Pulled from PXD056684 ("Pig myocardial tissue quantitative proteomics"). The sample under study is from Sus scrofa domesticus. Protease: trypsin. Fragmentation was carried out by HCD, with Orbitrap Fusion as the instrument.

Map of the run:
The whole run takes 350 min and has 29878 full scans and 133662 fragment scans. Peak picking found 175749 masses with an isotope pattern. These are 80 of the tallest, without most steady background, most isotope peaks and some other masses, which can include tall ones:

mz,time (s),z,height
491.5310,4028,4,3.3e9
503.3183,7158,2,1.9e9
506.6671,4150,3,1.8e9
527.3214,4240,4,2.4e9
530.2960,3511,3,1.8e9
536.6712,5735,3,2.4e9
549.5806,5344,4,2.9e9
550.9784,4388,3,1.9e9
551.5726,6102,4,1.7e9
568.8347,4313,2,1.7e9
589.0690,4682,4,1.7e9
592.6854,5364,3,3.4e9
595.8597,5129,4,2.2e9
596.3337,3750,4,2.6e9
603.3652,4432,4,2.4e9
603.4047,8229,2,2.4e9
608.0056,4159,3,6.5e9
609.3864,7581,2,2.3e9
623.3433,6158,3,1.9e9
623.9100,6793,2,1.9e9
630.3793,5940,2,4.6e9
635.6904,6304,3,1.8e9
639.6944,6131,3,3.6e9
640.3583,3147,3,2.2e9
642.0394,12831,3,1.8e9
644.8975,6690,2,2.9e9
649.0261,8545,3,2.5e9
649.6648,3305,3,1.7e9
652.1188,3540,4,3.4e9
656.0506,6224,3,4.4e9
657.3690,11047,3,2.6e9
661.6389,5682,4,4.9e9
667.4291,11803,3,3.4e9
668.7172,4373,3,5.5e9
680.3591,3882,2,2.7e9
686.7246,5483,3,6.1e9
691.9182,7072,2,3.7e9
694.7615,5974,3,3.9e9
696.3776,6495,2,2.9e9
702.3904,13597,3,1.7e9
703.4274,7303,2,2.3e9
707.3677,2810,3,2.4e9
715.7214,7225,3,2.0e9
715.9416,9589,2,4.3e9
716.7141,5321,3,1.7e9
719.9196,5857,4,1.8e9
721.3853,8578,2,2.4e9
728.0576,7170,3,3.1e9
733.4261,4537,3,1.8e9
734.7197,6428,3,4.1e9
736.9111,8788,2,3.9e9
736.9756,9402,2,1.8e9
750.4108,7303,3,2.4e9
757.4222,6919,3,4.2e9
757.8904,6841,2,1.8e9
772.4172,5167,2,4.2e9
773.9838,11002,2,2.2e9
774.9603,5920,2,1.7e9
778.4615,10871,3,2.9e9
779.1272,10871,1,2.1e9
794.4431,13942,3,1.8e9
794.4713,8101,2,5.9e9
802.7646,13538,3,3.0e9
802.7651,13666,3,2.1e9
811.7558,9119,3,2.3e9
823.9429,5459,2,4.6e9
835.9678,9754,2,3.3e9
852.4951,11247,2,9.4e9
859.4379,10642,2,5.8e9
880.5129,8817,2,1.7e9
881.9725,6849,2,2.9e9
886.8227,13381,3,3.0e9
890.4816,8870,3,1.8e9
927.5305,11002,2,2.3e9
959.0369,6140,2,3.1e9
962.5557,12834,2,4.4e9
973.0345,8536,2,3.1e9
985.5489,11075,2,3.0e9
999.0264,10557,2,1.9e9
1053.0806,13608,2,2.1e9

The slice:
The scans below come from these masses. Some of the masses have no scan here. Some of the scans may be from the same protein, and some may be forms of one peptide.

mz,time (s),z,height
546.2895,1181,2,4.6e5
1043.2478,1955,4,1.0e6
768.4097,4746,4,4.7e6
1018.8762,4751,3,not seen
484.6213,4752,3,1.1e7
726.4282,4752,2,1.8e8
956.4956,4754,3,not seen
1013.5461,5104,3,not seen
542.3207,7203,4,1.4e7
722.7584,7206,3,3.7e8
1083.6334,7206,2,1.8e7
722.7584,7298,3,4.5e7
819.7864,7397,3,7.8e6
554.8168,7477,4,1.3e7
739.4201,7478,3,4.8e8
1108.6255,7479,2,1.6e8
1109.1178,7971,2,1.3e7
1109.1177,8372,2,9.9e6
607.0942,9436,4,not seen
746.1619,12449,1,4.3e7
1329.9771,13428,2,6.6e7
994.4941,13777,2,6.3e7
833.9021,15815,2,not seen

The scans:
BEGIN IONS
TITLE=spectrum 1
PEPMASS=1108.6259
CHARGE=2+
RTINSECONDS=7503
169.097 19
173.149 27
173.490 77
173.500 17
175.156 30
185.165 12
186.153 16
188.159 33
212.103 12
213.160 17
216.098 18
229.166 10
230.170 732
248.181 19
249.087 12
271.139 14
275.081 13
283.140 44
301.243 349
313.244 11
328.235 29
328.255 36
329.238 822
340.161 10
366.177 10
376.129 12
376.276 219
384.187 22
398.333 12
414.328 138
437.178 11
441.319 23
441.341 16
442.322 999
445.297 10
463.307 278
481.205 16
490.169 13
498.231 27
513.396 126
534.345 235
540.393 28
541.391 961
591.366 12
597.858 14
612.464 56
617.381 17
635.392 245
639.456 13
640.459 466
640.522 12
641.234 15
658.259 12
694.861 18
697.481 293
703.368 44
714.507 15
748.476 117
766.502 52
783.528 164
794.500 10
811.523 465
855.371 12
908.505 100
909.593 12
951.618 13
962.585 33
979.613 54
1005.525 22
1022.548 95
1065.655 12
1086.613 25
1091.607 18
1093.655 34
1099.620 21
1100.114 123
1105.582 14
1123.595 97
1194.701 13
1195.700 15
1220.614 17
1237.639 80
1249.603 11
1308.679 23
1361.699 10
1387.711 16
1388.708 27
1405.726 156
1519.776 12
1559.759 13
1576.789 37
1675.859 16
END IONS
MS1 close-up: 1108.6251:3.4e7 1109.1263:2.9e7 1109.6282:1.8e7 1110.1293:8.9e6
What it could be:
- [+229.1629]-VIVVGNPANTNC[+57.0215]LTASK[+229.1629] - 0.99
Protein: Malate dehydrogenase, cytoplasmic (MDH1, P11708)
Interpreted peaks: {"y(1) +K[+229.1629]": 376.276, "y(2) +S": 463.307, "y(3) +A": 534.345, "y(4) +T": 635.392, "y(5) +L": 748.476, "y(6) +C[+57.0215]": 908.505, "y(7) +N": 1022.548, "y(8) +T": 1123.595, "y(9) +N": 1237.639, "y(10) +A": 1308.679, "y(11) +P": 1405.726, "y(11) 2+": 703.368, "y(12) +N": 1519.776, "y(13) +G": 1576.789, "y(14) +V": 1675.859, "b(1) +[+229.1629]-V": 329.238, "b(2) +I": 442.322, "b(3) +V": 541.391, "b(4) +V": 640.459, "b(5) +G": 697.481, "b(6) +N": 811.523, "b(8) +PA": 979.613, "b(9) +N": 1093.655, "b(10) +T": 1194.701, "y(2)-H2O": 445.297, "y(4)-H2O": 617.381, "y(7)-NH3": 1005.525, "y(8)-H2O": 1105.582, "y(9)-NH3": 1220.614, "y(11)-H2O": 1387.711, "y(11)-NH3": 1388.708, "y(11)-NH3 2+": 694.861, "y(13)-NH3": 1559.759, "b(6)-NH3": 794.500, "b(8)-NH3": 962.585, "a(1)": 301.243, "a(2)": 414.328, "a(3)": 513.396, "a(4)": 612.464, "a(6)": 783.528, "a(8)": 951.618, "a(9)": 1065.655, "precursor-H2O 2+": 1099.620, "precursor-NH3 2+": 1100.114, "internal PA": 169.097, "internal IV-CO": 185.165, "internal NP": 212.103, "internal IV": 213.160, "internal NT": 216.098, "internal VGN": 271.139, "internal NC[+57.0215]": 275.081, "internal NPA": 283.140, "internal GNPA": 340.161, "internal TNC[+57.0215]": 376.129, "internal PANT": 384.187, "internal NTNC[+57.0215]": 490.169, "internal PANTN": 498.231, "internal PANTNC[+57.0215]": 658.259, "tag ion": 230.170, "b(10) isotope": 1195.700}

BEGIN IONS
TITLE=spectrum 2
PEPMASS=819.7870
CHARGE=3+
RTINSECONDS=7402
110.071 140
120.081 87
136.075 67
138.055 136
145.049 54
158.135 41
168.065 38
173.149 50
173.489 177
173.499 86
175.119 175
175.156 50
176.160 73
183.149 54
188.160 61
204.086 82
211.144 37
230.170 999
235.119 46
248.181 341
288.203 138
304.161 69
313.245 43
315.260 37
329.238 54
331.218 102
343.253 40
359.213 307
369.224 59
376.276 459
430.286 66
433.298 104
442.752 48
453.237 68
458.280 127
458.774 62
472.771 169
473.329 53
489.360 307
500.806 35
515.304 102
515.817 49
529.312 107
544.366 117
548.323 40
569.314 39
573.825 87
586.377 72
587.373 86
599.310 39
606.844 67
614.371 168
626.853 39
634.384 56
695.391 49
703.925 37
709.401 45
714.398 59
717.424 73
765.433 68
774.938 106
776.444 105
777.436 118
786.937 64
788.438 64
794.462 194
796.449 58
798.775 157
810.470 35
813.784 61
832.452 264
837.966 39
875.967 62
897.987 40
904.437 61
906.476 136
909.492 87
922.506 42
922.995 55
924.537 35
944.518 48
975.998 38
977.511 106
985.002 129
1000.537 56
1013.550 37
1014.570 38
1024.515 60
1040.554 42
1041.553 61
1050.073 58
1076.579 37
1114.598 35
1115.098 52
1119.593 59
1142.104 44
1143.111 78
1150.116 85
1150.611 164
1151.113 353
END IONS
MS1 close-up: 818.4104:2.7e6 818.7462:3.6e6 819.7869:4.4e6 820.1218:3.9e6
What it could be:
- [+229.1629]-EVGVYEAVK[+229.1629]DDSW[+31.9898]LK[+229.1629] - 0.90
Protein: Malate dehydrogenase, cytoplasmic (MDH1, P11708)
Interpreted peaks: {"y(1) +K[+229.1629]": 376.276, "y(2) +L": 489.360, "y(4) +SW[+31.9898]": 794.462, "y(5) +D": 909.492, "y(6) +D": 1024.515, "y(9) 2+ +AVK[+229.1629]": 776.444, "y(13) 2+": 1000.537, "y(14) 2+ +V": 1050.073, "b(1) +[+229.1629]-E": 359.213, "b(2) +V": 458.280, "b(3) +G": 515.304, "b(4) +V": 614.371, "b(5) +Y": 777.436, "b(6) +E": 906.476, "b(7) +A": 977.511, "b(8) +V": 1076.579, "b(9) 2+ +K[+229.1629]": 717.424, "b(10) 2+ +D": 774.938, "b(11) 2+ +D": 832.452, "b(12) 2+ +S": 875.967, "b(13) 2+ +W[+31.9898]": 985.002, "b(14) 2+ +L": 1041.553, "b(13)-H2O 2+": 975.998, "a(1)": 331.218, "a(2)": 430.286, "a(4)": 586.377, "precursor-H2O 3+": 813.784, "immonium Y": 136.075, "tag ion": 230.170}

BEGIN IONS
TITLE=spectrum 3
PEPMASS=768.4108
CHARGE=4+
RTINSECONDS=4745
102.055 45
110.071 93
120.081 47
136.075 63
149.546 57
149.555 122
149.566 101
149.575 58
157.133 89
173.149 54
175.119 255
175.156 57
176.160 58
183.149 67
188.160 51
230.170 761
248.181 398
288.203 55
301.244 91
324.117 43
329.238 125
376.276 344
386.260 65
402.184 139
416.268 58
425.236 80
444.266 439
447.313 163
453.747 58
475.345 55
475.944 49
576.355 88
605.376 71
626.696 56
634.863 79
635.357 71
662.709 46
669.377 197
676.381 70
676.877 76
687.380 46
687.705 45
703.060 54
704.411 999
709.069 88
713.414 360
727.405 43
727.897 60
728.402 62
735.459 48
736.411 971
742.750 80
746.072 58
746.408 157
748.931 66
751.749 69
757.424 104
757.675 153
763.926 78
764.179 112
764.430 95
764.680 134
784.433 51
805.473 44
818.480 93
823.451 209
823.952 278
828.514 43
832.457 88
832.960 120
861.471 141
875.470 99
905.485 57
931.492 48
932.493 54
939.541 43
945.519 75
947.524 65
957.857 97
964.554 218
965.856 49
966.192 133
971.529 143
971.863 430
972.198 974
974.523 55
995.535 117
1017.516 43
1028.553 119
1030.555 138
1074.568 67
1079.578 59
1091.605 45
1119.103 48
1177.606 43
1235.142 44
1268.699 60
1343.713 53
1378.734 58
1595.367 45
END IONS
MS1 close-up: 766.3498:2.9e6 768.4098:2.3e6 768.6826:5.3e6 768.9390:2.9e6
What it could be:
- [+229.1629]-VGP[+15.9949]P[+15.9949]GP[+15.9949]TGAP[+15.9949]GPAGPLGEP[+15.9949]GK[+229.1629]EGPP[+15.9949]GLR - 0.30
- [+229.1629]-VGP[+15.9949]P[+15.9949]GPTGAP[+15.9949]GP[+15.9949]AGPLGEP[+15.9949]GK[+229.1629]EGPP[+15.9949]GLR - 0.05
Protein: Collagen type V alpha 2 chain (COL5A2, A0A8D0XNT6), if the peptide is right
Interpreted peaks under the best match: {"y(1) +R": 175.119, "y(2) +L": 288.203, "y(10) 2+": 634.863, "y(12) 2+ +GE": 727.897, "y(13) 2+ +L": 784.433, "y(14) 2+ +P": 832.960, "y(15) 2+ +G": 861.471, "y(17) 2+ +PA": 945.519, "y(19) 2+ +P[+15.9949]G": 1030.555, "b(1) +[+229.1629]-V": 329.238, "b(2) +G": 386.260, "b(5) +P[+15.9949]P[+15.9949]G": 669.377, "y(14)-H2O 2+": 823.952, "a(1)": 301.244, "immonium E": 102.055, "tag ion": 230.170, "y(12) 2+ isotope": 728.402}

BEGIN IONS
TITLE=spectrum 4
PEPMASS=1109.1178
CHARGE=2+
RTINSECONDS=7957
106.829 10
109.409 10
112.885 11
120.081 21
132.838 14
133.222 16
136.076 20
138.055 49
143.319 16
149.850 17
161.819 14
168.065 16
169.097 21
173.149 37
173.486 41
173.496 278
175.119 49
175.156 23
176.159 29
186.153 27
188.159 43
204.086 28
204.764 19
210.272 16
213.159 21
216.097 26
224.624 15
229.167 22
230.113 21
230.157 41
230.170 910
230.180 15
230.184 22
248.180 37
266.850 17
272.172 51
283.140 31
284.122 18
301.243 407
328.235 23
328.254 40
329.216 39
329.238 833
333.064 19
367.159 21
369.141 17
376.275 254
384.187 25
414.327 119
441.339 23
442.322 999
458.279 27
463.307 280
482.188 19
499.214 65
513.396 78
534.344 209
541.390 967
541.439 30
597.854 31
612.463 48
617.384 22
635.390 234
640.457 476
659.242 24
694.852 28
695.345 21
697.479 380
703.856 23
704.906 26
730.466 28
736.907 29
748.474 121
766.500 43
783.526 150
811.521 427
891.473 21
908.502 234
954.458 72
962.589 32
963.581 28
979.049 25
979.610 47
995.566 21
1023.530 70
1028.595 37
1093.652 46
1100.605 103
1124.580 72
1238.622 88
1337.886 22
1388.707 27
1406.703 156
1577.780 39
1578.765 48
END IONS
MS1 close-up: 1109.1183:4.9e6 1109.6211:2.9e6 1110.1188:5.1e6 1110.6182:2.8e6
Against scan 1, this peptide measures about 0.98 Da heavier. Shared peaks include that scan's b(8), b(9), y(1), y(2), y(3), y(4), y(5) and y(6). Shifted by that mass, divided by the ion's charge: scan 1's y(7) to 1023.530, y(8) to 1124.580, y(9) to 1238.622, y(11) to 1406.703, y(11) 2+ to 703.856.
What it could be:
- [+229.1629]-VIVVGNPANTN[+0.9840]C[+57.0215]LTASK[+229.1629] - 0.99
Protein: Malate dehydrogenase, cytoplasmic (MDH1, P11708)
Interpreted peaks: {"y(1) +K[+229.1629]": 376.275, "y(2) +S": 463.307, "y(3) +A": 534.344, "y(4) +T": 635.390, "y(5) +L": 748.474, "y(6) +C[+57.0215]": 908.502, "y(7) +N[+0.9840]": 1023.530, "y(8) +T": 1124.580, "y(9) +N": 1238.622, "y(11) +PA": 1406.703, "y(11) 2+": 703.856, "y(13) +GN": 1577.780, "b(1) +[+229.1629]-V": 329.238, "b(2) +I": 442.322, "b(3) +V": 541.390, "b(4) +V": 640.457, "b(5) +G": 697.479, "b(6) +N": 811.521, "b(8) +PA": 979.610, "b(9) +N": 1093.652, "y(4)-H2O": 617.384, "y(5)-H2O": 730.466, "y(6)-NH3": 891.473, "y(11)-H2O": 1388.707, "y(11)-H2O 2+": 694.852, "y(11)-NH3 2+": 695.345, "b(8)-NH3": 962.589, "a(1)": 301.243, "a(2)": 414.327, "a(3)": 513.396, "a(4)": 612.463, "a(6)": 783.526, "precursor-NH3 2+": 1100.605, "internal PA": 169.097, "internal IV": 213.159, "internal NT": 216.097, "internal NPA": 283.140, "internal PANT": 384.187, "internal PANTN[+0.9840]": 499.214, "internal PANTN[+0.9840]C[+57.0215]": 659.242, "tag ion": 230.170}

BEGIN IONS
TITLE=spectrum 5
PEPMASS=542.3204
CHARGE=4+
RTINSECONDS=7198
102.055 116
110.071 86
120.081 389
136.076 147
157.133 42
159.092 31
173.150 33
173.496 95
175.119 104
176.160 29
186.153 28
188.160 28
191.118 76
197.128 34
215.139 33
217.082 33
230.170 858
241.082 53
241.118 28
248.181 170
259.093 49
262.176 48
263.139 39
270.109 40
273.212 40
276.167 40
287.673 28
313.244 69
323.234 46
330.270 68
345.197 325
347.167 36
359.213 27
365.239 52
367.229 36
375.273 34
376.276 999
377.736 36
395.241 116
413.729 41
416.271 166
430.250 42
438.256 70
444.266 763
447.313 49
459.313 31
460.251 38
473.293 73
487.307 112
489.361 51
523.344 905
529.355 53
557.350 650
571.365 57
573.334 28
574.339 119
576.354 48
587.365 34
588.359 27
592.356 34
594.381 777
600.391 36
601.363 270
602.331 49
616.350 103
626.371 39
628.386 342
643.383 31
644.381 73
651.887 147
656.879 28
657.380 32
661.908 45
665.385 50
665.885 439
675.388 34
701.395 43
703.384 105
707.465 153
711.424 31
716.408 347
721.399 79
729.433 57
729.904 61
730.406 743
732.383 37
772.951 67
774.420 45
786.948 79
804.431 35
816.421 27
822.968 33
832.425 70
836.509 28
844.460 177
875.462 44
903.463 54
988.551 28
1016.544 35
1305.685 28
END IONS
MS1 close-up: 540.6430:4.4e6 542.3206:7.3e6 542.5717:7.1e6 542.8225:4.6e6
What it could be:
- [+229.1629]-DVIATDK[+229.1629]EEIAFK[+229.1629] - 0.99
Protein: Malate dehydrogenase, cytoplasmic (MDH1, P11708)
Interpreted peaks: {"y(1) +K[+229.1629]": 376.276, "y(2) +F": 523.344, "y(2) 2+": 262.176, "y(3) +A": 594.381, "y(4) +I": 707.465, "y(5) +E": 836.509, "y(7) 2+ +K[+229.1629]E": 661.908, "b(1) +[+229.1629]-D": 345.197, "b(2) +V": 444.266, "b(3) +I": 557.350, "b(4) +A": 628.386, "b(5) +T": 729.433, "b(6) +D": 844.460, "b(7) 2+ +K[+229.1629]": 601.363, "b(8) 2+ +E": 665.885, "b(9) 2+ +E": 730.406, "b(10) 2+ +I": 786.948, "b(5)-H2O": 711.424, "b(7)-H2O 2+": 592.356, "b(8)-H2O 2+": 656.879, "b(9)-H2O 2+": 721.399, "a(2)": 416.271, "a(3)": 529.355, "a(4)": 600.391, "internal TD": 217.082, "internal EE-H2O": 241.082, "internal EE": 259.093, "internal K[+229.1629]E-CO": 459.313, "internal DK[+229.1629]": 473.293, "internal K[+229.1629]E": 487.307, "internal TDK[+229.1629]": 574.339, "internal DK[+229.1629]E": 602.331, "internal K[+229.1629]EE": 616.350, "internal TDK[+229.1629]E": 703.384, "immonium E": 102.055, "immonium F": 120.081, "tag ion": 230.170, "b(8)-H2O 2+ isotope": 657.380}

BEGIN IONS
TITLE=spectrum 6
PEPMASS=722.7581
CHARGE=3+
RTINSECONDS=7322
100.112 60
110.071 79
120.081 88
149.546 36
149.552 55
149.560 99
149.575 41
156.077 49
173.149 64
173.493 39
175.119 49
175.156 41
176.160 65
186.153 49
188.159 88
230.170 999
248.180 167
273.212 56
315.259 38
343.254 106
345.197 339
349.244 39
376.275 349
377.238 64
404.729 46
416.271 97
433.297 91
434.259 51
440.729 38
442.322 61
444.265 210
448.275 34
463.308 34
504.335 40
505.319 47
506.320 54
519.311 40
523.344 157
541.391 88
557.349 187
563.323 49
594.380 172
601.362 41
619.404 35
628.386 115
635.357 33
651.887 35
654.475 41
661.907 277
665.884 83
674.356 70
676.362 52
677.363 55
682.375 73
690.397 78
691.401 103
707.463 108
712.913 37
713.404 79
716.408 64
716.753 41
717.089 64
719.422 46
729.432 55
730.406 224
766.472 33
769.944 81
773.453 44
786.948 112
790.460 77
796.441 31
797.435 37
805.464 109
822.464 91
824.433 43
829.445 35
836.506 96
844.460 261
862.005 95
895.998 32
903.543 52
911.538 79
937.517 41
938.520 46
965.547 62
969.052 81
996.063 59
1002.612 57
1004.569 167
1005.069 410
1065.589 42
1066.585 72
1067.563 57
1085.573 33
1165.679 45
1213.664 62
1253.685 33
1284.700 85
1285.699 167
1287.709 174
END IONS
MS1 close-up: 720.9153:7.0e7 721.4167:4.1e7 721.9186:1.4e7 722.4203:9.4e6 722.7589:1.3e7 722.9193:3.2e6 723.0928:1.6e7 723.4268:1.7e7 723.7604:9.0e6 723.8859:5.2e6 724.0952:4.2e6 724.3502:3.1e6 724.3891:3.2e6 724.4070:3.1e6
Same neutral mass as scan 5, at another charge, but 2 min later. The peaks in common include scan 5's b(9) 2+, b(10) 2+, y(1), y(2), y(3), y(4), y(5) and y(7) 2+.
What it could be:
- [+229.1629]-DVIATDK[+229.1629]EEIAFK[+229.1629] - 0.99
Protein: Malate dehydrogenase, cytoplasmic (MDH1, P11708)
Interpreted peaks: {"y(1) +K[+229.1629]": 376.275, "y(2) +F": 523.344, "y(3) +A": 594.380, "y(4) +I": 707.463, "y(5) +E": 836.506, "y(6) +E": 965.547, "y(7) 2+ +K[+229.1629]": 661.907, "y(8) 2+ +D": 719.422, "y(9) 2+ +T": 769.944, "y(10) 2+ +A": 805.464, "y(11) 2+ +I": 862.005, "y(12) 2+ +V": 911.538, "b(1) +[+229.1629]-D": 345.197, "b(2) +V": 444.265, "b(3) +I": 557.349, "b(4) +A": 628.386, "b(5) +T": 729.432, "b(6) +D": 844.460, "b(7) 2+ +K[+229.1629]": 601.362, "b(8) 2+ +E": 665.884, "b(9) 2+ +E": 730.406, "b(10) 2+ +I": 786.948, "b(11) 2+ +A": 822.464, "b(12) 2+ +F": 895.998, "y(2)-NH3": 506.320, "a(2)": 416.271, "precursor-H2O 3+": 716.753, "precursor-NH3 3+": 717.089, "immonium F": 120.081, "tag ion": 230.170}

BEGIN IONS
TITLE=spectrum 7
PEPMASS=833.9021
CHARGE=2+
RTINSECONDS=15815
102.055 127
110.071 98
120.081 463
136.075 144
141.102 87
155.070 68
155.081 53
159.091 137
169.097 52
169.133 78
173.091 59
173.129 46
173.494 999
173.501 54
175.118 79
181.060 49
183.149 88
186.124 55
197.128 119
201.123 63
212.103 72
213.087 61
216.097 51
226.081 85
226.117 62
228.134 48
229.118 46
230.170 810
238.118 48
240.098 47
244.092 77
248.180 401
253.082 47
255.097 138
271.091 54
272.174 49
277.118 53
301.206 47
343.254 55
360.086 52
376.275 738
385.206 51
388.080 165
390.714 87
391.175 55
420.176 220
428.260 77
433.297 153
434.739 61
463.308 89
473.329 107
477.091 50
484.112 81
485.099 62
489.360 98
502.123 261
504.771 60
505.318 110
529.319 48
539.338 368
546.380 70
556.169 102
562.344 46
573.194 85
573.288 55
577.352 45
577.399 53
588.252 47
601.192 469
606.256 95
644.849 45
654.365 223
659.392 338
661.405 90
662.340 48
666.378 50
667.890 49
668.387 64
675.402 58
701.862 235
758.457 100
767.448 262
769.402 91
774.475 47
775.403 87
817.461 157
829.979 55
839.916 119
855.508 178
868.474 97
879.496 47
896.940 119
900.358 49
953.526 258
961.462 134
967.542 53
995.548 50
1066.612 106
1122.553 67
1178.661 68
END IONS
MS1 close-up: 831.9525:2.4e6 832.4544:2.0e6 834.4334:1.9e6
What it could be: unassigned

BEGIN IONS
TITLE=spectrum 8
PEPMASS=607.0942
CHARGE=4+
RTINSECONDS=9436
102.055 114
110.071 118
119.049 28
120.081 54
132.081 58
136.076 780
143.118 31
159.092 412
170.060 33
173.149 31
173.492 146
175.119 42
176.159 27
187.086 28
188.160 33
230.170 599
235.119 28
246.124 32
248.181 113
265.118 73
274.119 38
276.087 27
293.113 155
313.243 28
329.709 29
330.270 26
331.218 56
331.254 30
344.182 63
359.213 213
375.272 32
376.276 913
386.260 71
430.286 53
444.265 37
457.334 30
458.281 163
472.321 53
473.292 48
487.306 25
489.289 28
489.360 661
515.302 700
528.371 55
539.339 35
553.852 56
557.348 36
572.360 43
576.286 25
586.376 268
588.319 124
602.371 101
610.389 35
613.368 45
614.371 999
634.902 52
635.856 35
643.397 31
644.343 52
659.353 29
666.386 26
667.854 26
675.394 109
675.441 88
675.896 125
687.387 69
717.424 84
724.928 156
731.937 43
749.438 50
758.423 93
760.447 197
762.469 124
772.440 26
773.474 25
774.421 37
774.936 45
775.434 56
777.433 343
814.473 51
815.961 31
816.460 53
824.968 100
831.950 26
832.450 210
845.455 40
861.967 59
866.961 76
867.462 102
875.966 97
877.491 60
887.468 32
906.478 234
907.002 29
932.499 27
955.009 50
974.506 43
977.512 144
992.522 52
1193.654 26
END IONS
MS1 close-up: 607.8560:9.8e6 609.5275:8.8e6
Relative to scan 2, this peptide measures about 31.99 Da lighter. Recurring here: that scan's b(6), b(7), b(9) 2+, b(10) 2+, b(11) 2+, b(12) 2+, y(1) and y(2). Moved by the same mass, divided by the ion's charge: scan 2's y(4) to 762.469, y(5) to 877.491, y(6) to 992.522, y(9) 2+ to 760.447.
What it could be:
- [+229.1629]-EVGVYEAVK[+229.1629]DDSWLK[+229.1629] - 0.99
Protein: Malate dehydrogenase, cytoplasmic (MDH1, P11708)
Interpreted peaks: {"y(1) +K[+229.1629]": 376.276, "y(2) +L": 489.360, "y(3) +W": 675.441, "y(4) +S": 762.469, "y(5) +D": 877.491, "y(6) +D": 992.522, "y(7) 2+ +K[+229.1629]": 675.394, "y(8) 2+ +V": 724.928, "y(9) 2+ +A": 760.447, "y(10) 2+ +E": 824.968, "b(1) +[+229.1629]-E": 359.213, "b(2) +V": 458.281, "b(3) +G": 515.302, "b(4) +V": 614.371, "b(5) +Y": 777.433, "b(6) +E": 906.478, "b(7) +A": 977.512, "b(9) 2+ +VK[+229.1629]": 717.424, "b(10) 2+ +D": 774.936, "b(11) 2+ +D": 832.450, "b(12) 2+ +S": 875.966, "y(3)-NH3 2+": 329.709, "y(6)-H2O": 974.506, "y(7)-H2O 2+": 666.386, "y(10)-H2O 2+": 815.961, "y(10)-NH3 2+": 816.460, "b(12)-H2O 2+": 866.961, "a(1)": 331.218, "a(2)": 430.286, "a(3)": 487.306, "a(4)": 586.376, "a(5)": 749.438, "internal SW-CO": 246.124, "internal YE-CO": 265.118, "internal SW": 274.119, "internal YE": 293.113, "internal VK[+229.1629]": 457.334, "internal K[+229.1629]D": 473.292, "internal AVK[+229.1629]": 528.371, "internal VK[+229.1629]D": 572.360, "internal K[+229.1629]DD": 588.319, "internal AVK[+229.1629]D": 643.397, "internal VK[+229.1629]DD": 687.387, "immonium E": 102.055, "immonium Y": 136.076, "immonium W": 159.092, "tag ion": 230.170, "y(7) 2+ isotope": 675.896, "b(10) 2+ isotope": 775.434, "b(12)-H2O 2+ isotope": 867.462}

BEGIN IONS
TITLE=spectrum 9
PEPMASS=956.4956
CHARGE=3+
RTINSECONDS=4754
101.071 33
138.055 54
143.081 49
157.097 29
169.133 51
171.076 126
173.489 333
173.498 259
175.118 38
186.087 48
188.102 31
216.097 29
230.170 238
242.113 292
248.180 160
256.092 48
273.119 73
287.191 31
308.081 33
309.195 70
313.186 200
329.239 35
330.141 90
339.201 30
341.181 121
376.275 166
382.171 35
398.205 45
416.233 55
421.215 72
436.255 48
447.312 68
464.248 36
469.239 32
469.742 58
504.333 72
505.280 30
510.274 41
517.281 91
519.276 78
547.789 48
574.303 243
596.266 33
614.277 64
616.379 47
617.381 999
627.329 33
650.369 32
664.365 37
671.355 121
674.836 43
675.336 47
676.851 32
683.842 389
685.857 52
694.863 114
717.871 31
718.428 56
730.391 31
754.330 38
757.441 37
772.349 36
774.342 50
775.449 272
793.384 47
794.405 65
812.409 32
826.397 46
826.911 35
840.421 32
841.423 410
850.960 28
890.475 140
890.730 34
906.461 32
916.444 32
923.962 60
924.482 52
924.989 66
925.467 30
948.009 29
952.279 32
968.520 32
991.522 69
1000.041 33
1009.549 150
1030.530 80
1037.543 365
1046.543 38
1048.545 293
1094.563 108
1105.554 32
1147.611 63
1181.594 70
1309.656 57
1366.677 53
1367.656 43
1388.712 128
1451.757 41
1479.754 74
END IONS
What it could be:
- [+229.1629]-GETGPP[+15.9949]GPVGSQGLP[+15.9949]GAVGTDGTP[+15.9949]GAK[+229.1629] - 0.75
Protein: Collagen type V alpha 2 chain (COL5A2, A0A8D0XNT6), if the peptide is right
Interpreted peaks: {"y(1) +K[+229.1629]": 376.275, "y(2) +A": 447.312, "y(3) +G": 504.333, "y(4) +P[+15.9949]": 617.381, "y(4) 2+": 309.195, "y(5) +T": 718.428, "y(6) +G": 775.449, "y(7) +D": 890.475, "y(8) +T": 991.522, "y(9) +G": 1048.545, "y(10) +V": 1147.611, "y(13) +P[+15.9949]GA": 1388.712, "y(13) 2+": 694.863, "b(1) +[+229.1629]-G": 287.191, "b(2) +E": 416.233, "b(3) +T": 517.281, "b(4) +G": 574.303, "b(5) +P": 671.355, "b(7) +P[+15.9949]G": 841.423, "b(9) +PV": 1037.543, "b(10) +G": 1094.563, "b(11) +S": 1181.594, "b(12) +Q": 1309.656, "b(13) +G": 1366.677, "b(14) +L": 1479.754, "y(6)-H2O": 757.441, "y(9)-H2O": 1030.530, "y(13)-H2O 2+": 685.857, "a(9)": 1009.549, "a(14)": 1451.757, "internal P[+15.9949]G-CO": 143.081, "internal VG": 157.097, "internal P[+15.9949]G": 171.076, "internal QG": 186.087, "internal SQ-CO": 188.102, "internal SQ": 216.097, "internal P[+15.9949]GA": 242.113, "internal GSQ": 273.119, "internal GSQG": 330.141, "internal PVGS": 341.181, "internal P[+15.9949]GAVG": 398.205, "internal PP[+15.9949]GPV": 464.248, "internal PVGSQ": 469.239, "immonium Q": 101.071, "tag ion": 230.170}

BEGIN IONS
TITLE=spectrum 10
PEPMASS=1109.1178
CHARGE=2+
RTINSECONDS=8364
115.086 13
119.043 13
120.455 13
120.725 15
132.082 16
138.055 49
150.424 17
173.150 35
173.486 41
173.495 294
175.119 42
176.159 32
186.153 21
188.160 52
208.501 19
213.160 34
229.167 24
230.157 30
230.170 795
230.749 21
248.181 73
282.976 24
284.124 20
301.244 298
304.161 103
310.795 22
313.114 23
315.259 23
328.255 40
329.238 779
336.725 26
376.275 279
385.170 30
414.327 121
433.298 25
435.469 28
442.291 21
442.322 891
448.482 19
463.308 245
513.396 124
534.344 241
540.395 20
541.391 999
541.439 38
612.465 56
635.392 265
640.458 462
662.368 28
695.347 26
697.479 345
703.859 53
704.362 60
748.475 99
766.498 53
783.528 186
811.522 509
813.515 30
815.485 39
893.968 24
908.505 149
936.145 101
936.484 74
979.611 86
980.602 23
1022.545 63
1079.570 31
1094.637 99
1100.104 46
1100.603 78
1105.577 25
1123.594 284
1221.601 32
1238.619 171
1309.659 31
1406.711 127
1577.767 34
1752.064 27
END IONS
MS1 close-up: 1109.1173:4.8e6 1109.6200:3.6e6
The same precursor as scan 4, but 7 min later. A modification may sit on another residue here, which would move the fragments between the two sites. The peaks in common include that scan's y(3), y(4), y(5), y(6), y(9), y(11), y(11) 2+ and y(13).
What it could be:
- [+229.1629]-VIVVGNPAN[+0.9840]TNC[+57.0215]LTASK[+229.1629] - 0.99
Protein: Malate dehydrogenase, cytoplasmic (MDH1, P11708)
Interpreted peaks: {"y(1) +K[+229.1629]": 376.275, "y(2) +S": 463.308, "y(3) +A": 534.344, "y(4) +T": 635.392, "y(5) +L": 748.475, "y(6) +C[+57.0215]": 908.505, "y(7) +N": 1022.545, "y(8) +T": 1123.594, "y(9) +N[+0.9840]": 1238.619, "y(10) +A": 1309.659, "y(11) +P": 1406.711, "y(11) 2+": 703.859, "y(13) +GN": 1577.767, "b(1) +[+229.1629]-V": 329.238, "b(2) +I": 442.322, "b(3) +V": 541.391, "b(4) +V": 640.458, "b(5) +G": 697.479, "b(6) +N": 811.522, "b(8) +PA": 979.611, "b(9) +N[+0.9840]": 1094.637, "y(8)-H2O": 1105.577, "y(9)-NH3": 1221.601, "y(11)-NH3 2+": 695.347, "y(16)-NH3 2+": 936.484, "a(1)": 301.244, "a(2)": 414.327, "a(3)": 513.396, "a(4)": 612.465, "a(6)": 783.528, "precursor-H2O 2+": 1100.104, "precursor-NH3 2+": 1100.603, "internal IV": 213.160, "internal PAN[+0.9840]": 284.124, "internal PAN[+0.9840]T": 385.170, "tag ion": 230.170, "y(11) 2+ isotope": 704.362}

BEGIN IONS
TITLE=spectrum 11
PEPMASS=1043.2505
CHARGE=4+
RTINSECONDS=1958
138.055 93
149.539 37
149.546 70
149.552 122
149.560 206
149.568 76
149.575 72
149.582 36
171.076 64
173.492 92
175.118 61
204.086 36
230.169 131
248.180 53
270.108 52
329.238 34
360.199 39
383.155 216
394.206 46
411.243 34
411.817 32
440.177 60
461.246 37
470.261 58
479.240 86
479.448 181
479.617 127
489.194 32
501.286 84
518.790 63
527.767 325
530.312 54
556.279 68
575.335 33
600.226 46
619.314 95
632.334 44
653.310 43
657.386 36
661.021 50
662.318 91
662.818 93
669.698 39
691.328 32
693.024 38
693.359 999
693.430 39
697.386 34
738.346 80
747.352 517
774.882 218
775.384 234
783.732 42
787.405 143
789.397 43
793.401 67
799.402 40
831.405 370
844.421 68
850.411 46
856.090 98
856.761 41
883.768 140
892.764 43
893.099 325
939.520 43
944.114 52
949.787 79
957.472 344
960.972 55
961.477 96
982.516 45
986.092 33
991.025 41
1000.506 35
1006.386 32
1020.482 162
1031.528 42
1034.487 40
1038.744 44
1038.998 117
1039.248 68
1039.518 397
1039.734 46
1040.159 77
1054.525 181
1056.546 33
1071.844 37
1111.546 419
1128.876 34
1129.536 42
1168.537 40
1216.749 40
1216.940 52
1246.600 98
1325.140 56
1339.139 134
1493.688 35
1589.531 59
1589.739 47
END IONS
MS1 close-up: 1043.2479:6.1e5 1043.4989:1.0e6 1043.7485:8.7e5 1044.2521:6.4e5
What it could be:
- [+229.1629]-VGDRGPAGPP[+15.9949]GGP[+15.9949]GDK[+229.1629]GDP[+15.9949]GEDGQP[+15.9949]GPDGPP[+15.9949]GPAGTTGQR - 0.70
Protein: Collagen type V alpha 2 chain (COL5A2, A0A8D0XNT6), if the peptide is right
Interpreted peaks: {"y(1) +R": 175.118, "y(3) +GQ": 360.199, "y(4) +T": 461.246, "y(6) +GT": 619.314, "y(8) +PA": 787.405, "y(8) 2+": 394.206, "y(9) +G": 844.421, "y(10) +P[+15.9949]": 957.472, "y(10) 2+": 479.240, "y(11) +P": 1054.525, "y(11) 2+": 527.767, "y(12) +G": 1111.546, "y(12) 2+": 556.279, "y(14) 2+ +PD": 662.318, "y(16) +P[+15.9949]G": 1493.688, "y(16) 2+": 747.352, "b(1) +[+229.1629]-V": 329.238, "b(3) +GD": 501.286, "b(4) +R": 657.386, "b(8)": 939.520, "b(8) 2+": 470.261, "b(9) 2+ +P": 518.790, "b(12) 2+ +P[+15.9949]GG": 632.334, "b(15) 2+ +P[+15.9949]GD": 774.882, "b(18) 3+ +K[+229.1629]GD": 693.359, "b(22) 2+": 1246.600, "b(22) 3+": 831.405, "b(23) 3+ +G": 850.411, "b(24) 2+ +Q": 1339.139, "b(24) 3+": 893.099, "b(26) 3+ +P[+15.9949]G": 949.787, "b(28) 3+ +PD": 1020.482, "b(30) 3+ +GP": 1071.844, "y(14)-H2O 2+": 653.310, "y(16)-H2O 2+": 738.346, "b(5)-NH3": 697.386, "precursor-H2O 4+": 1038.744, "precursor-NH3 4+": 1038.998, "internal P[+15.9949]G": 171.076, "internal GPD": 270.108, "internal P[+15.9949]GPD": 383.155, "internal P[+15.9949]GPDG": 440.177, "internal GDK[+229.1629]": 530.312, "internal P[+15.9949]GEDGQ": 600.226, "tag ion": 230.169, "y(14) 2+ isotope": 662.818, "b(15) 2+ isotope": 775.384, "precursor-NH3 4+ isotope": 1039.248}

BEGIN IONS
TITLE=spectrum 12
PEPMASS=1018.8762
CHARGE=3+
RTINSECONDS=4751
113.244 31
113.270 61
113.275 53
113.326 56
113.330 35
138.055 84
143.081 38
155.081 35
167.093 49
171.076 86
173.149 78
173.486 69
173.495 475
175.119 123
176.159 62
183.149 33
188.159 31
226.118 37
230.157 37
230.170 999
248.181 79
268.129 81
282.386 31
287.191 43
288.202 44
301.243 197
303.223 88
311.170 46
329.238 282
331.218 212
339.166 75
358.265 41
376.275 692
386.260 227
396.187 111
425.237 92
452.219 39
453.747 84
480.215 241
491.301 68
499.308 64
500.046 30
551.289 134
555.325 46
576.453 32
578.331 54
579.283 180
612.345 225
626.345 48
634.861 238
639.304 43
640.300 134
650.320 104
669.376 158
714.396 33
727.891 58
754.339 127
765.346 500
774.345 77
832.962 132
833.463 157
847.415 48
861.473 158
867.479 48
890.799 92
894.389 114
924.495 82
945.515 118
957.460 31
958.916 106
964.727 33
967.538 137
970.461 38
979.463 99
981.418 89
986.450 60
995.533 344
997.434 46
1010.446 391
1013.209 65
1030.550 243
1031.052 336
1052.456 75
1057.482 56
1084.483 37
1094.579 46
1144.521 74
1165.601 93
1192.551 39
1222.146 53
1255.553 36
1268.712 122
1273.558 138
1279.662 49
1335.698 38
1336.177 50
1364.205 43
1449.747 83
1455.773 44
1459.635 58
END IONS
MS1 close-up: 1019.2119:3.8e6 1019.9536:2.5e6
What it could be:
- [+229.1629]-VGP[+15.9949]P[+15.9949]GPTGAP[+15.9949]GPAGPLGEP[+15.9949]GK[+229.1629]EGPP[+15.9949]GLR - 0.70
Protein: Collagen type V alpha 2 chain (COL5A2, A0A8D0XNT6), if the peptide is right
Interpreted peaks: {"y(1) +R": 175.119, "y(2) +L": 288.202, "y(5) +PP[+15.9949]G": 555.325, "y(9) 2+": 578.331, "y(10) +P[+15.9949]": 1268.712, "y(10) 2+": 634.861, "y(12) 2+ +GE": 727.891, "y(14) 2+ +PL": 832.962, "y(15) 2+ +G": 861.473, "y(17) 2+ +PA": 945.515, "y(19) 2+ +P[+15.9949]G": 1030.550, "y(21) 2+ +GA": 1094.579, "b(1) +[+229.1629]-V": 329.238, "b(2) +G": 386.260, "b(3) +P[+15.9949]": 499.308, "b(5) +P[+15.9949]G": 669.376, "b(7) +PT": 867.479, "b(8) +G": 924.495, "b(9) +A": 995.533, "b(11) +P[+15.9949]G": 1165.601, "b(22) 2+": 1222.146, "y(10)-NH3 2+": 626.345, "a(1)": 301.243, "a(2)": 358.265, "a(9)": 967.538, "precursor-NH3 3+": 1013.209, "internal GPA": 226.118, "internal P[+15.9949]GP": 268.129, "internal AP[+15.9949]GP": 339.166, "internal P[+15.9949]GPAG": 396.187, "internal P[+15.9949]GK[+229.1629]EG": 714.396, "tag ion": 230.170, "y(14) 2+ isotope": 833.463, "y(19) 2+ isotope": 1031.052}

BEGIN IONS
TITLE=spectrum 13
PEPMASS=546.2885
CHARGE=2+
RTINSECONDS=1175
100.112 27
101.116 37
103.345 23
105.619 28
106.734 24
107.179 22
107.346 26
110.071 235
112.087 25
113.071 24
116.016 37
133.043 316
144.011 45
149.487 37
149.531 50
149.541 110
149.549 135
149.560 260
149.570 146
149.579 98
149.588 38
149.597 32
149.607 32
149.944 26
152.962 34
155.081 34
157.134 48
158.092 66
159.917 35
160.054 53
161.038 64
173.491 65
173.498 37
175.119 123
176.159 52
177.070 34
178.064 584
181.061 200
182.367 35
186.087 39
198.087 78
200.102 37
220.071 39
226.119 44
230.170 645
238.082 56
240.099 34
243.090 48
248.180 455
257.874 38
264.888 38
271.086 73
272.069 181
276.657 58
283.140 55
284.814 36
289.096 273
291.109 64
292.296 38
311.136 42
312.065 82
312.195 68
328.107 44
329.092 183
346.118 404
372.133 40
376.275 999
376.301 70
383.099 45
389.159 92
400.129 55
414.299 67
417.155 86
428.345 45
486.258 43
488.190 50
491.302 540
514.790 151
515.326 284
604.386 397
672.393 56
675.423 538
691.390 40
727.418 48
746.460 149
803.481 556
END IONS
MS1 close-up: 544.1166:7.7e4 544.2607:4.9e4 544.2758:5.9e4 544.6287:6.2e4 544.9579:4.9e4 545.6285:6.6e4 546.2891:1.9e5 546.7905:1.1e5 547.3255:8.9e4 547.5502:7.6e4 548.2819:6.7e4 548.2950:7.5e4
What it could be:
- C[+57.0215]QGAALDK[+229.1629] - 0.99
Protein: Malate dehydrogenase, cytoplasmic (MDH1, P11708)
Interpreted peaks: {"y(1) +K[+229.1629]": 376.275, "y(2) +D": 491.302, "y(3) +L": 604.386, "y(4) +A": 675.423, "y(5) +A": 746.460, "y(6) +G": 803.481, "b(2) +C[+57.0215]Q": 289.096, "b(3) +G": 346.118, "b(4) +A": 417.155, "b(5) +A": 488.190, "b(2)-H2O": 271.086, "b(2)-NH3": 272.069, "b(3)-H2O": 328.107, "b(3)-NH3": 329.092, "b(4)-NH3": 400.129, "a(1)": 133.043, "a(4)": 389.159, "internal QG-CO": 158.092, "internal QG": 186.087, "internal GAA": 200.102, "tag ion": 230.170}

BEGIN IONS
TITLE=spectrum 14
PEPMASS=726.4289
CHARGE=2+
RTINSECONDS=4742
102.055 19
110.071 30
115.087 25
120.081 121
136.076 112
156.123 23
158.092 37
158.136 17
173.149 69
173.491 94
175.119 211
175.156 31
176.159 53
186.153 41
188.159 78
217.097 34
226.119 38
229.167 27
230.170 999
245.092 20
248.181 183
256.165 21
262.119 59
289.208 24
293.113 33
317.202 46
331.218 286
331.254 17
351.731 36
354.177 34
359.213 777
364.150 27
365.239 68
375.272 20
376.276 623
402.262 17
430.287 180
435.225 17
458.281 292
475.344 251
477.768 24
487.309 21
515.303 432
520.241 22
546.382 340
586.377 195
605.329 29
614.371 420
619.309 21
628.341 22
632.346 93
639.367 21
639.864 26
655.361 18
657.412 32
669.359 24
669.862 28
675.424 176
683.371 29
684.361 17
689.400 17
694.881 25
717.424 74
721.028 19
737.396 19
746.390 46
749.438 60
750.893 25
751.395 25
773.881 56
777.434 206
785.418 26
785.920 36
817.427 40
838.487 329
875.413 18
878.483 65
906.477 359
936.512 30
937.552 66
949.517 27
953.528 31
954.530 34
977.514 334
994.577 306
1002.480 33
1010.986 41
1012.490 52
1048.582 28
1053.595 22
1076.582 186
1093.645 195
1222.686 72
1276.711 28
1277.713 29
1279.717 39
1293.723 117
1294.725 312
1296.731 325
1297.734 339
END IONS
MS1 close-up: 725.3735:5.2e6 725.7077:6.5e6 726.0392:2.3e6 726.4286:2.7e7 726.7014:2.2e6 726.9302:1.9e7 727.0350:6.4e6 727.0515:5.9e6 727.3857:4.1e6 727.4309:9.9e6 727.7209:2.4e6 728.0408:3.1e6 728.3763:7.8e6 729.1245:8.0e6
Against scan 8, this peptide measures about 973.50 Da lighter. Shared peaks include scan 8's b(1), b(2), b(3), b(4), b(5), b(6), b(7) and y(1).
What it could be:
- [+229.1629]-EVGVYEAVK[+229.1629] - 0.99
Protein: Malate dehydrogenase, cytoplasmic (MDH1, P11708)
Interpreted peaks: {"y(1) +K[+229.1629]": 376.276, "y(2) +V": 475.344, "y(3) +A": 546.382, "y(4) +E": 675.424, "y(5) +Y": 838.487, "y(6) +V": 937.552, "y(7) +G": 994.577, "y(8) +V": 1093.645, "b(1) +[+229.1629]-E": 359.213, "b(2) +V": 458.281, "b(3) +G": 515.303, "b(4) +V": 614.371, "b(5) +Y": 777.434, "b(6) +E": 906.477, "b(7) +A": 977.514, "b(8) +V": 1076.582, "y(4)-H2O": 657.412, "a(1)": 331.218, "a(2)": 430.287, "a(3)": 487.309, "a(4)": 586.377, "a(5)": 749.438, "a(6)": 878.483, "a(7)": 949.517, "a(8)": 1048.582, "precursor-H2O 2+": 717.424, "internal VGV": 256.165, "internal YE": 293.113, "internal YEA": 364.150, "immonium E": 102.055, "immonium Y": 136.076, "tag ion": 230.170}

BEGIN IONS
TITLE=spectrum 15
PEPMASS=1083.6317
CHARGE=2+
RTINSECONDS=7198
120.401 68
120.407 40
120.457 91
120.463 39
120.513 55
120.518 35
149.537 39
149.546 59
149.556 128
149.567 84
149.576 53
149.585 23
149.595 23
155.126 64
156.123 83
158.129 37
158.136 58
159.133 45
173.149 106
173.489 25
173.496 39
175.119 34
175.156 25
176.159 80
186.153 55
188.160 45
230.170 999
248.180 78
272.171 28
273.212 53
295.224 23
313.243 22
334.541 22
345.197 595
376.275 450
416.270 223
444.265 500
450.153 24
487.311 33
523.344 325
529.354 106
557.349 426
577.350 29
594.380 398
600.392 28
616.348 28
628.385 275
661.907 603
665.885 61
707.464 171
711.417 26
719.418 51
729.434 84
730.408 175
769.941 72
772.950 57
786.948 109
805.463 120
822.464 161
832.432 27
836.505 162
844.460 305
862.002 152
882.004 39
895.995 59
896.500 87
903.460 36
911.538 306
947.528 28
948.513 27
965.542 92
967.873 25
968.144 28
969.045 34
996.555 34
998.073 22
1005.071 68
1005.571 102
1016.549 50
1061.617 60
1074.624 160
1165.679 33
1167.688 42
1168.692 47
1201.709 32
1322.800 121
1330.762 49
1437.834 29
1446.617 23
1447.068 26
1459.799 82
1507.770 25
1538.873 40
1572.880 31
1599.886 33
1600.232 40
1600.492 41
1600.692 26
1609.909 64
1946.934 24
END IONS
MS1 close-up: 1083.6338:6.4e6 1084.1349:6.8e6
Same neutral mass as scan 6, at another charge, but 2 min earlier. Recurring here: that scan's y(5), y(6), y(7) 2+, y(8) 2+, y(9) 2+, y(10) 2+, y(11) 2+ and y(12) 2+.
What it could be:
- [+229.1629]-DVIATDK[+229.1629]EEIAFK[+229.1629] - 0.99
Protein: Malate dehydrogenase, cytoplasmic (MDH1, P11708)
Interpreted peaks: {"y(1) +K[+229.1629]": 376.275, "y(2) +F": 523.344, "y(3) +A": 594.380, "y(4) +I": 707.464, "y(5) +E": 836.505, "y(6) +E": 965.542, "y(7) +K[+229.1629]": 1322.800, "y(7) 2+": 661.907, "y(8) +D": 1437.834, "y(8) 2+": 719.418, "y(9) +T": 1538.873, "y(9) 2+": 769.941, "y(10) +A": 1609.909, "y(10) 2+": 805.463, "y(11) 2+ +I": 862.002, "y(12) 2+ +V": 911.538, "b(1) +[+229.1629]-D": 345.197, "b(2) +V": 444.265, "b(3) +I": 557.349, "b(4) +A": 628.385, "b(5) +T": 729.434, "b(6) +D": 844.460, "b(7) +K[+229.1629]": 1201.709, "b(8) +E": 1330.762, "b(8) 2+": 665.885, "b(9) +E": 1459.799, "b(9) 2+": 730.408, "b(10) +I": 1572.880, "b(10) 2+": 786.948, "b(11) 2+ +A": 822.464, "b(12) 2+ +F": 895.995, "y(3)-NH3": 577.350, "y(6)-H2O": 947.528, "y(6)-NH3": 948.513, "b(5)-H2O": 711.417, "a(2)": 416.270, "a(3)": 529.354, "a(4)": 600.392, "precursor-H2O 2+": 1074.624, "internal K[+229.1629]EE": 616.348, "tag ion": 230.170, "b(12) 2+ isotope": 896.500}

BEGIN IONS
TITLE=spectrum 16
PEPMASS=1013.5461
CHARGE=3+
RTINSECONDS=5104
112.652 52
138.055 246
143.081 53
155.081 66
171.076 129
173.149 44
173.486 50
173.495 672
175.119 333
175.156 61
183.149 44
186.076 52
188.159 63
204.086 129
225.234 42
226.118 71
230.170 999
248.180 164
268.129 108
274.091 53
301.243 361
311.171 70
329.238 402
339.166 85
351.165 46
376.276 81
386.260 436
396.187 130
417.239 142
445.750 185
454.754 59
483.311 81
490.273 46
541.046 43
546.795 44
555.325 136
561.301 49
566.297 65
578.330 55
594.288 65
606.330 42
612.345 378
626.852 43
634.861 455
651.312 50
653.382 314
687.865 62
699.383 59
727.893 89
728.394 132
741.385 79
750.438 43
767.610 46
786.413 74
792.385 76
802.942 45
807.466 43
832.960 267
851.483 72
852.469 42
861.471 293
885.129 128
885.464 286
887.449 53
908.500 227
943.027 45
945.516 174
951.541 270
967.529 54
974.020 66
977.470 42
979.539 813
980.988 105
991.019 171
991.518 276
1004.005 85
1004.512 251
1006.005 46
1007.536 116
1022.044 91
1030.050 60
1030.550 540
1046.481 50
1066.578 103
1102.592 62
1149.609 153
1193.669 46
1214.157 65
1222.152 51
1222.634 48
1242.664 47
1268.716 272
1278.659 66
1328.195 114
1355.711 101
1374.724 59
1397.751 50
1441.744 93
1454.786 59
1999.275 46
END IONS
What it could be:
- [+229.1629]-VGPP[+15.9949]GPTGAP[+15.9949]GPAGPLGEP[+15.9949]GK[+229.1629]EGPP[+15.9949]GLR - 0.70
Protein: Collagen type V alpha 2 chain (COL5A2, A0A8D0XNT6), if the peptide is right
Interpreted peaks: {"y(1) +R": 175.119, "y(5)": 555.325, "y(6) +G": 612.345, "y(7) +E": 741.385, "y(10) +P[+15.9949]GK[+229.1629]": 1268.716, "y(10) 2+": 634.861, "y(11) +E": 1397.751, "y(11) 2+": 699.383, "y(12) +G": 1454.786, "y(12) 2+": 727.893, "y(14) 2+ +PL": 832.960, "y(15) 2+ +G": 861.471, "y(17) 2+ +PA": 945.516, "y(18) 2+ +G": 974.020, "y(19) 2+ +P[+15.9949]": 1030.550, "y(24) 2+": 1222.152, "y(25) 2+ +P[+15.9949]": 1278.659, "y(26) 3+ +P": 885.129, "y(27) 2+ +G": 1355.711, "b(1) +[+229.1629]-V": 329.238, "b(2) +G": 386.260, "b(3) +P": 483.311, "b(5) +P[+15.9949]G": 653.382, "b(6) +P": 750.438, "b(7) +T": 851.483, "b(8) +G": 908.500, "b(9) +A": 979.539, "b(11) +P[+15.9949]G": 1149.609, "b(14) +PAG": 1374.724, "b(22) 2+": 1214.157, "b(23) 2+ +G": 1242.664, "y(15)-H2O 2+": 852.469, "y(19)-NH3 2+": 1022.044, "a(1)": 301.243, "a(9)": 951.541, "precursor-H2O 3+": 1007.536, "internal P[+15.9949]G-CO": 143.081, "internal GP": 155.081, "internal P[+15.9949]G": 171.076, "internal GPA": 226.118, "internal GPP[+15.9949]": 268.129, "internal AP[+15.9949]GP": 339.166, "internal P[+15.9949]GPAG": 396.187, "tag ion": 230.170, "y(12) 2+ isotope": 728.394, "y(26) 3+ isotope": 885.464}

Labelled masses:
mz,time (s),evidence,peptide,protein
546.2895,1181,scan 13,C[+57.0215]QGAALDK[+229.1629],MDH1
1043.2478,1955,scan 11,[+229.1629]-VGDRGPAGPP[+15.9949]GGP[+15.9949]GDK[+229.1629]GDP[+15.9949]GEDGQP[+15.9949]GPDGPP[+15.9949]GPAGTTGQR (uncertain),"COL5A2, if the peptide is right"
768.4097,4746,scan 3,[+229.1629]-VGP[+15.9949]P[+15.9949]GP[+15.9949]TGAP[+15.9949]GPAGPLGEP[+15.9949]GK[+229.1629]EGPP[+15.9949]GLR (only a guess),"COL5A2, if the peptide is right"
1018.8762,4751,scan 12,[+229.1629]-VGP[+15.9949]P[+15.9949]GPTGAP[+15.9949]GPAGPLGEP[+15.9949]GK[+229.1629]EGPP[+15.9949]GLR (uncertain),"COL5A2, if the peptide is right"
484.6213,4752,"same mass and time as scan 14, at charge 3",[+229.1629]-EVGVYEAVK[+229.1629],MDH1
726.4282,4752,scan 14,[+229.1629]-EVGVYEAVK[+229.1629],MDH1
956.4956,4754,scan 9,[+229.1629]-GETGPP[+15.9949]GPVGSQGLP[+15.9949]GAVGTDGTP[+15.9949]GAK[+229.1629] (uncertain),"COL5A2, if the peptide is right"
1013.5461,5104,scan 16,[+229.1629]-VGPP[+15.9949]GPTGAP[+15.9949]GPAGPLGEP[+15.9949]GK[+229.1629]EGPP[+15.9949]GLR (uncertain),"COL5A2, if the peptide is right"
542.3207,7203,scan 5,[+229.1629]-DVIATDK[+229.1629]EEIAFK[+229.1629],MDH1
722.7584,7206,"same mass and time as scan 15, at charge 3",[+229.1629]-DVIATDK[+229.1629]EEIAFK[+229.1629],MDH1
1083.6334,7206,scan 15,[+229.1629]-DVIATDK[+229.1629]EEIAFK[+229.1629],MDH1
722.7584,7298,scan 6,[+229.1629]-DVIATDK[+229.1629]EEIAFK[+229.1629],MDH1
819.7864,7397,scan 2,[+229.1629]-EVGVYEAVK[+229.1629]DDSW[+31.9898]LK[+229.1629],MDH1
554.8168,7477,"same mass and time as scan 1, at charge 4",[+229.1629]-VIVVGNPANTNC[+57.0215]LTASK[+229.1629],MDH1
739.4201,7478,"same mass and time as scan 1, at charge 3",[+229.1629]-VIVVGNPANTNC[+57.0215]LTASK[+229.1629],MDH1
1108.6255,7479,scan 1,[+229.1629]-VIVVGNPANTNC[+57.0215]LTASK[+229.1629],MDH1
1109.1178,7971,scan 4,[+229.1629]-VIVVGNPANTN[+0.9840]C[+57.0215]LTASK[+229.1629],MDH1
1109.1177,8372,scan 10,[+229.1629]-VIVVGNPAN[+0.9840]TNC[+57.0215]LTASK[+229.1629],MDH1
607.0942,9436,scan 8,[+229.1629]-EVGVYEAVK[+229.1629]DDSWLK[+229.1629],MDH1
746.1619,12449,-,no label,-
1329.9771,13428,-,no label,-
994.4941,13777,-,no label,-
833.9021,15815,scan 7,no label,-

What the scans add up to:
- Scans 1, 2, 4, 5, 6, 8, 10, 13, 14 and 15: 5 peptides of Malate dehydrogenase, cytoplasmic (MDH1, P11708). These scans cover residues 67-79, 111-118, 126-142 and 206-220 of its 334 residues.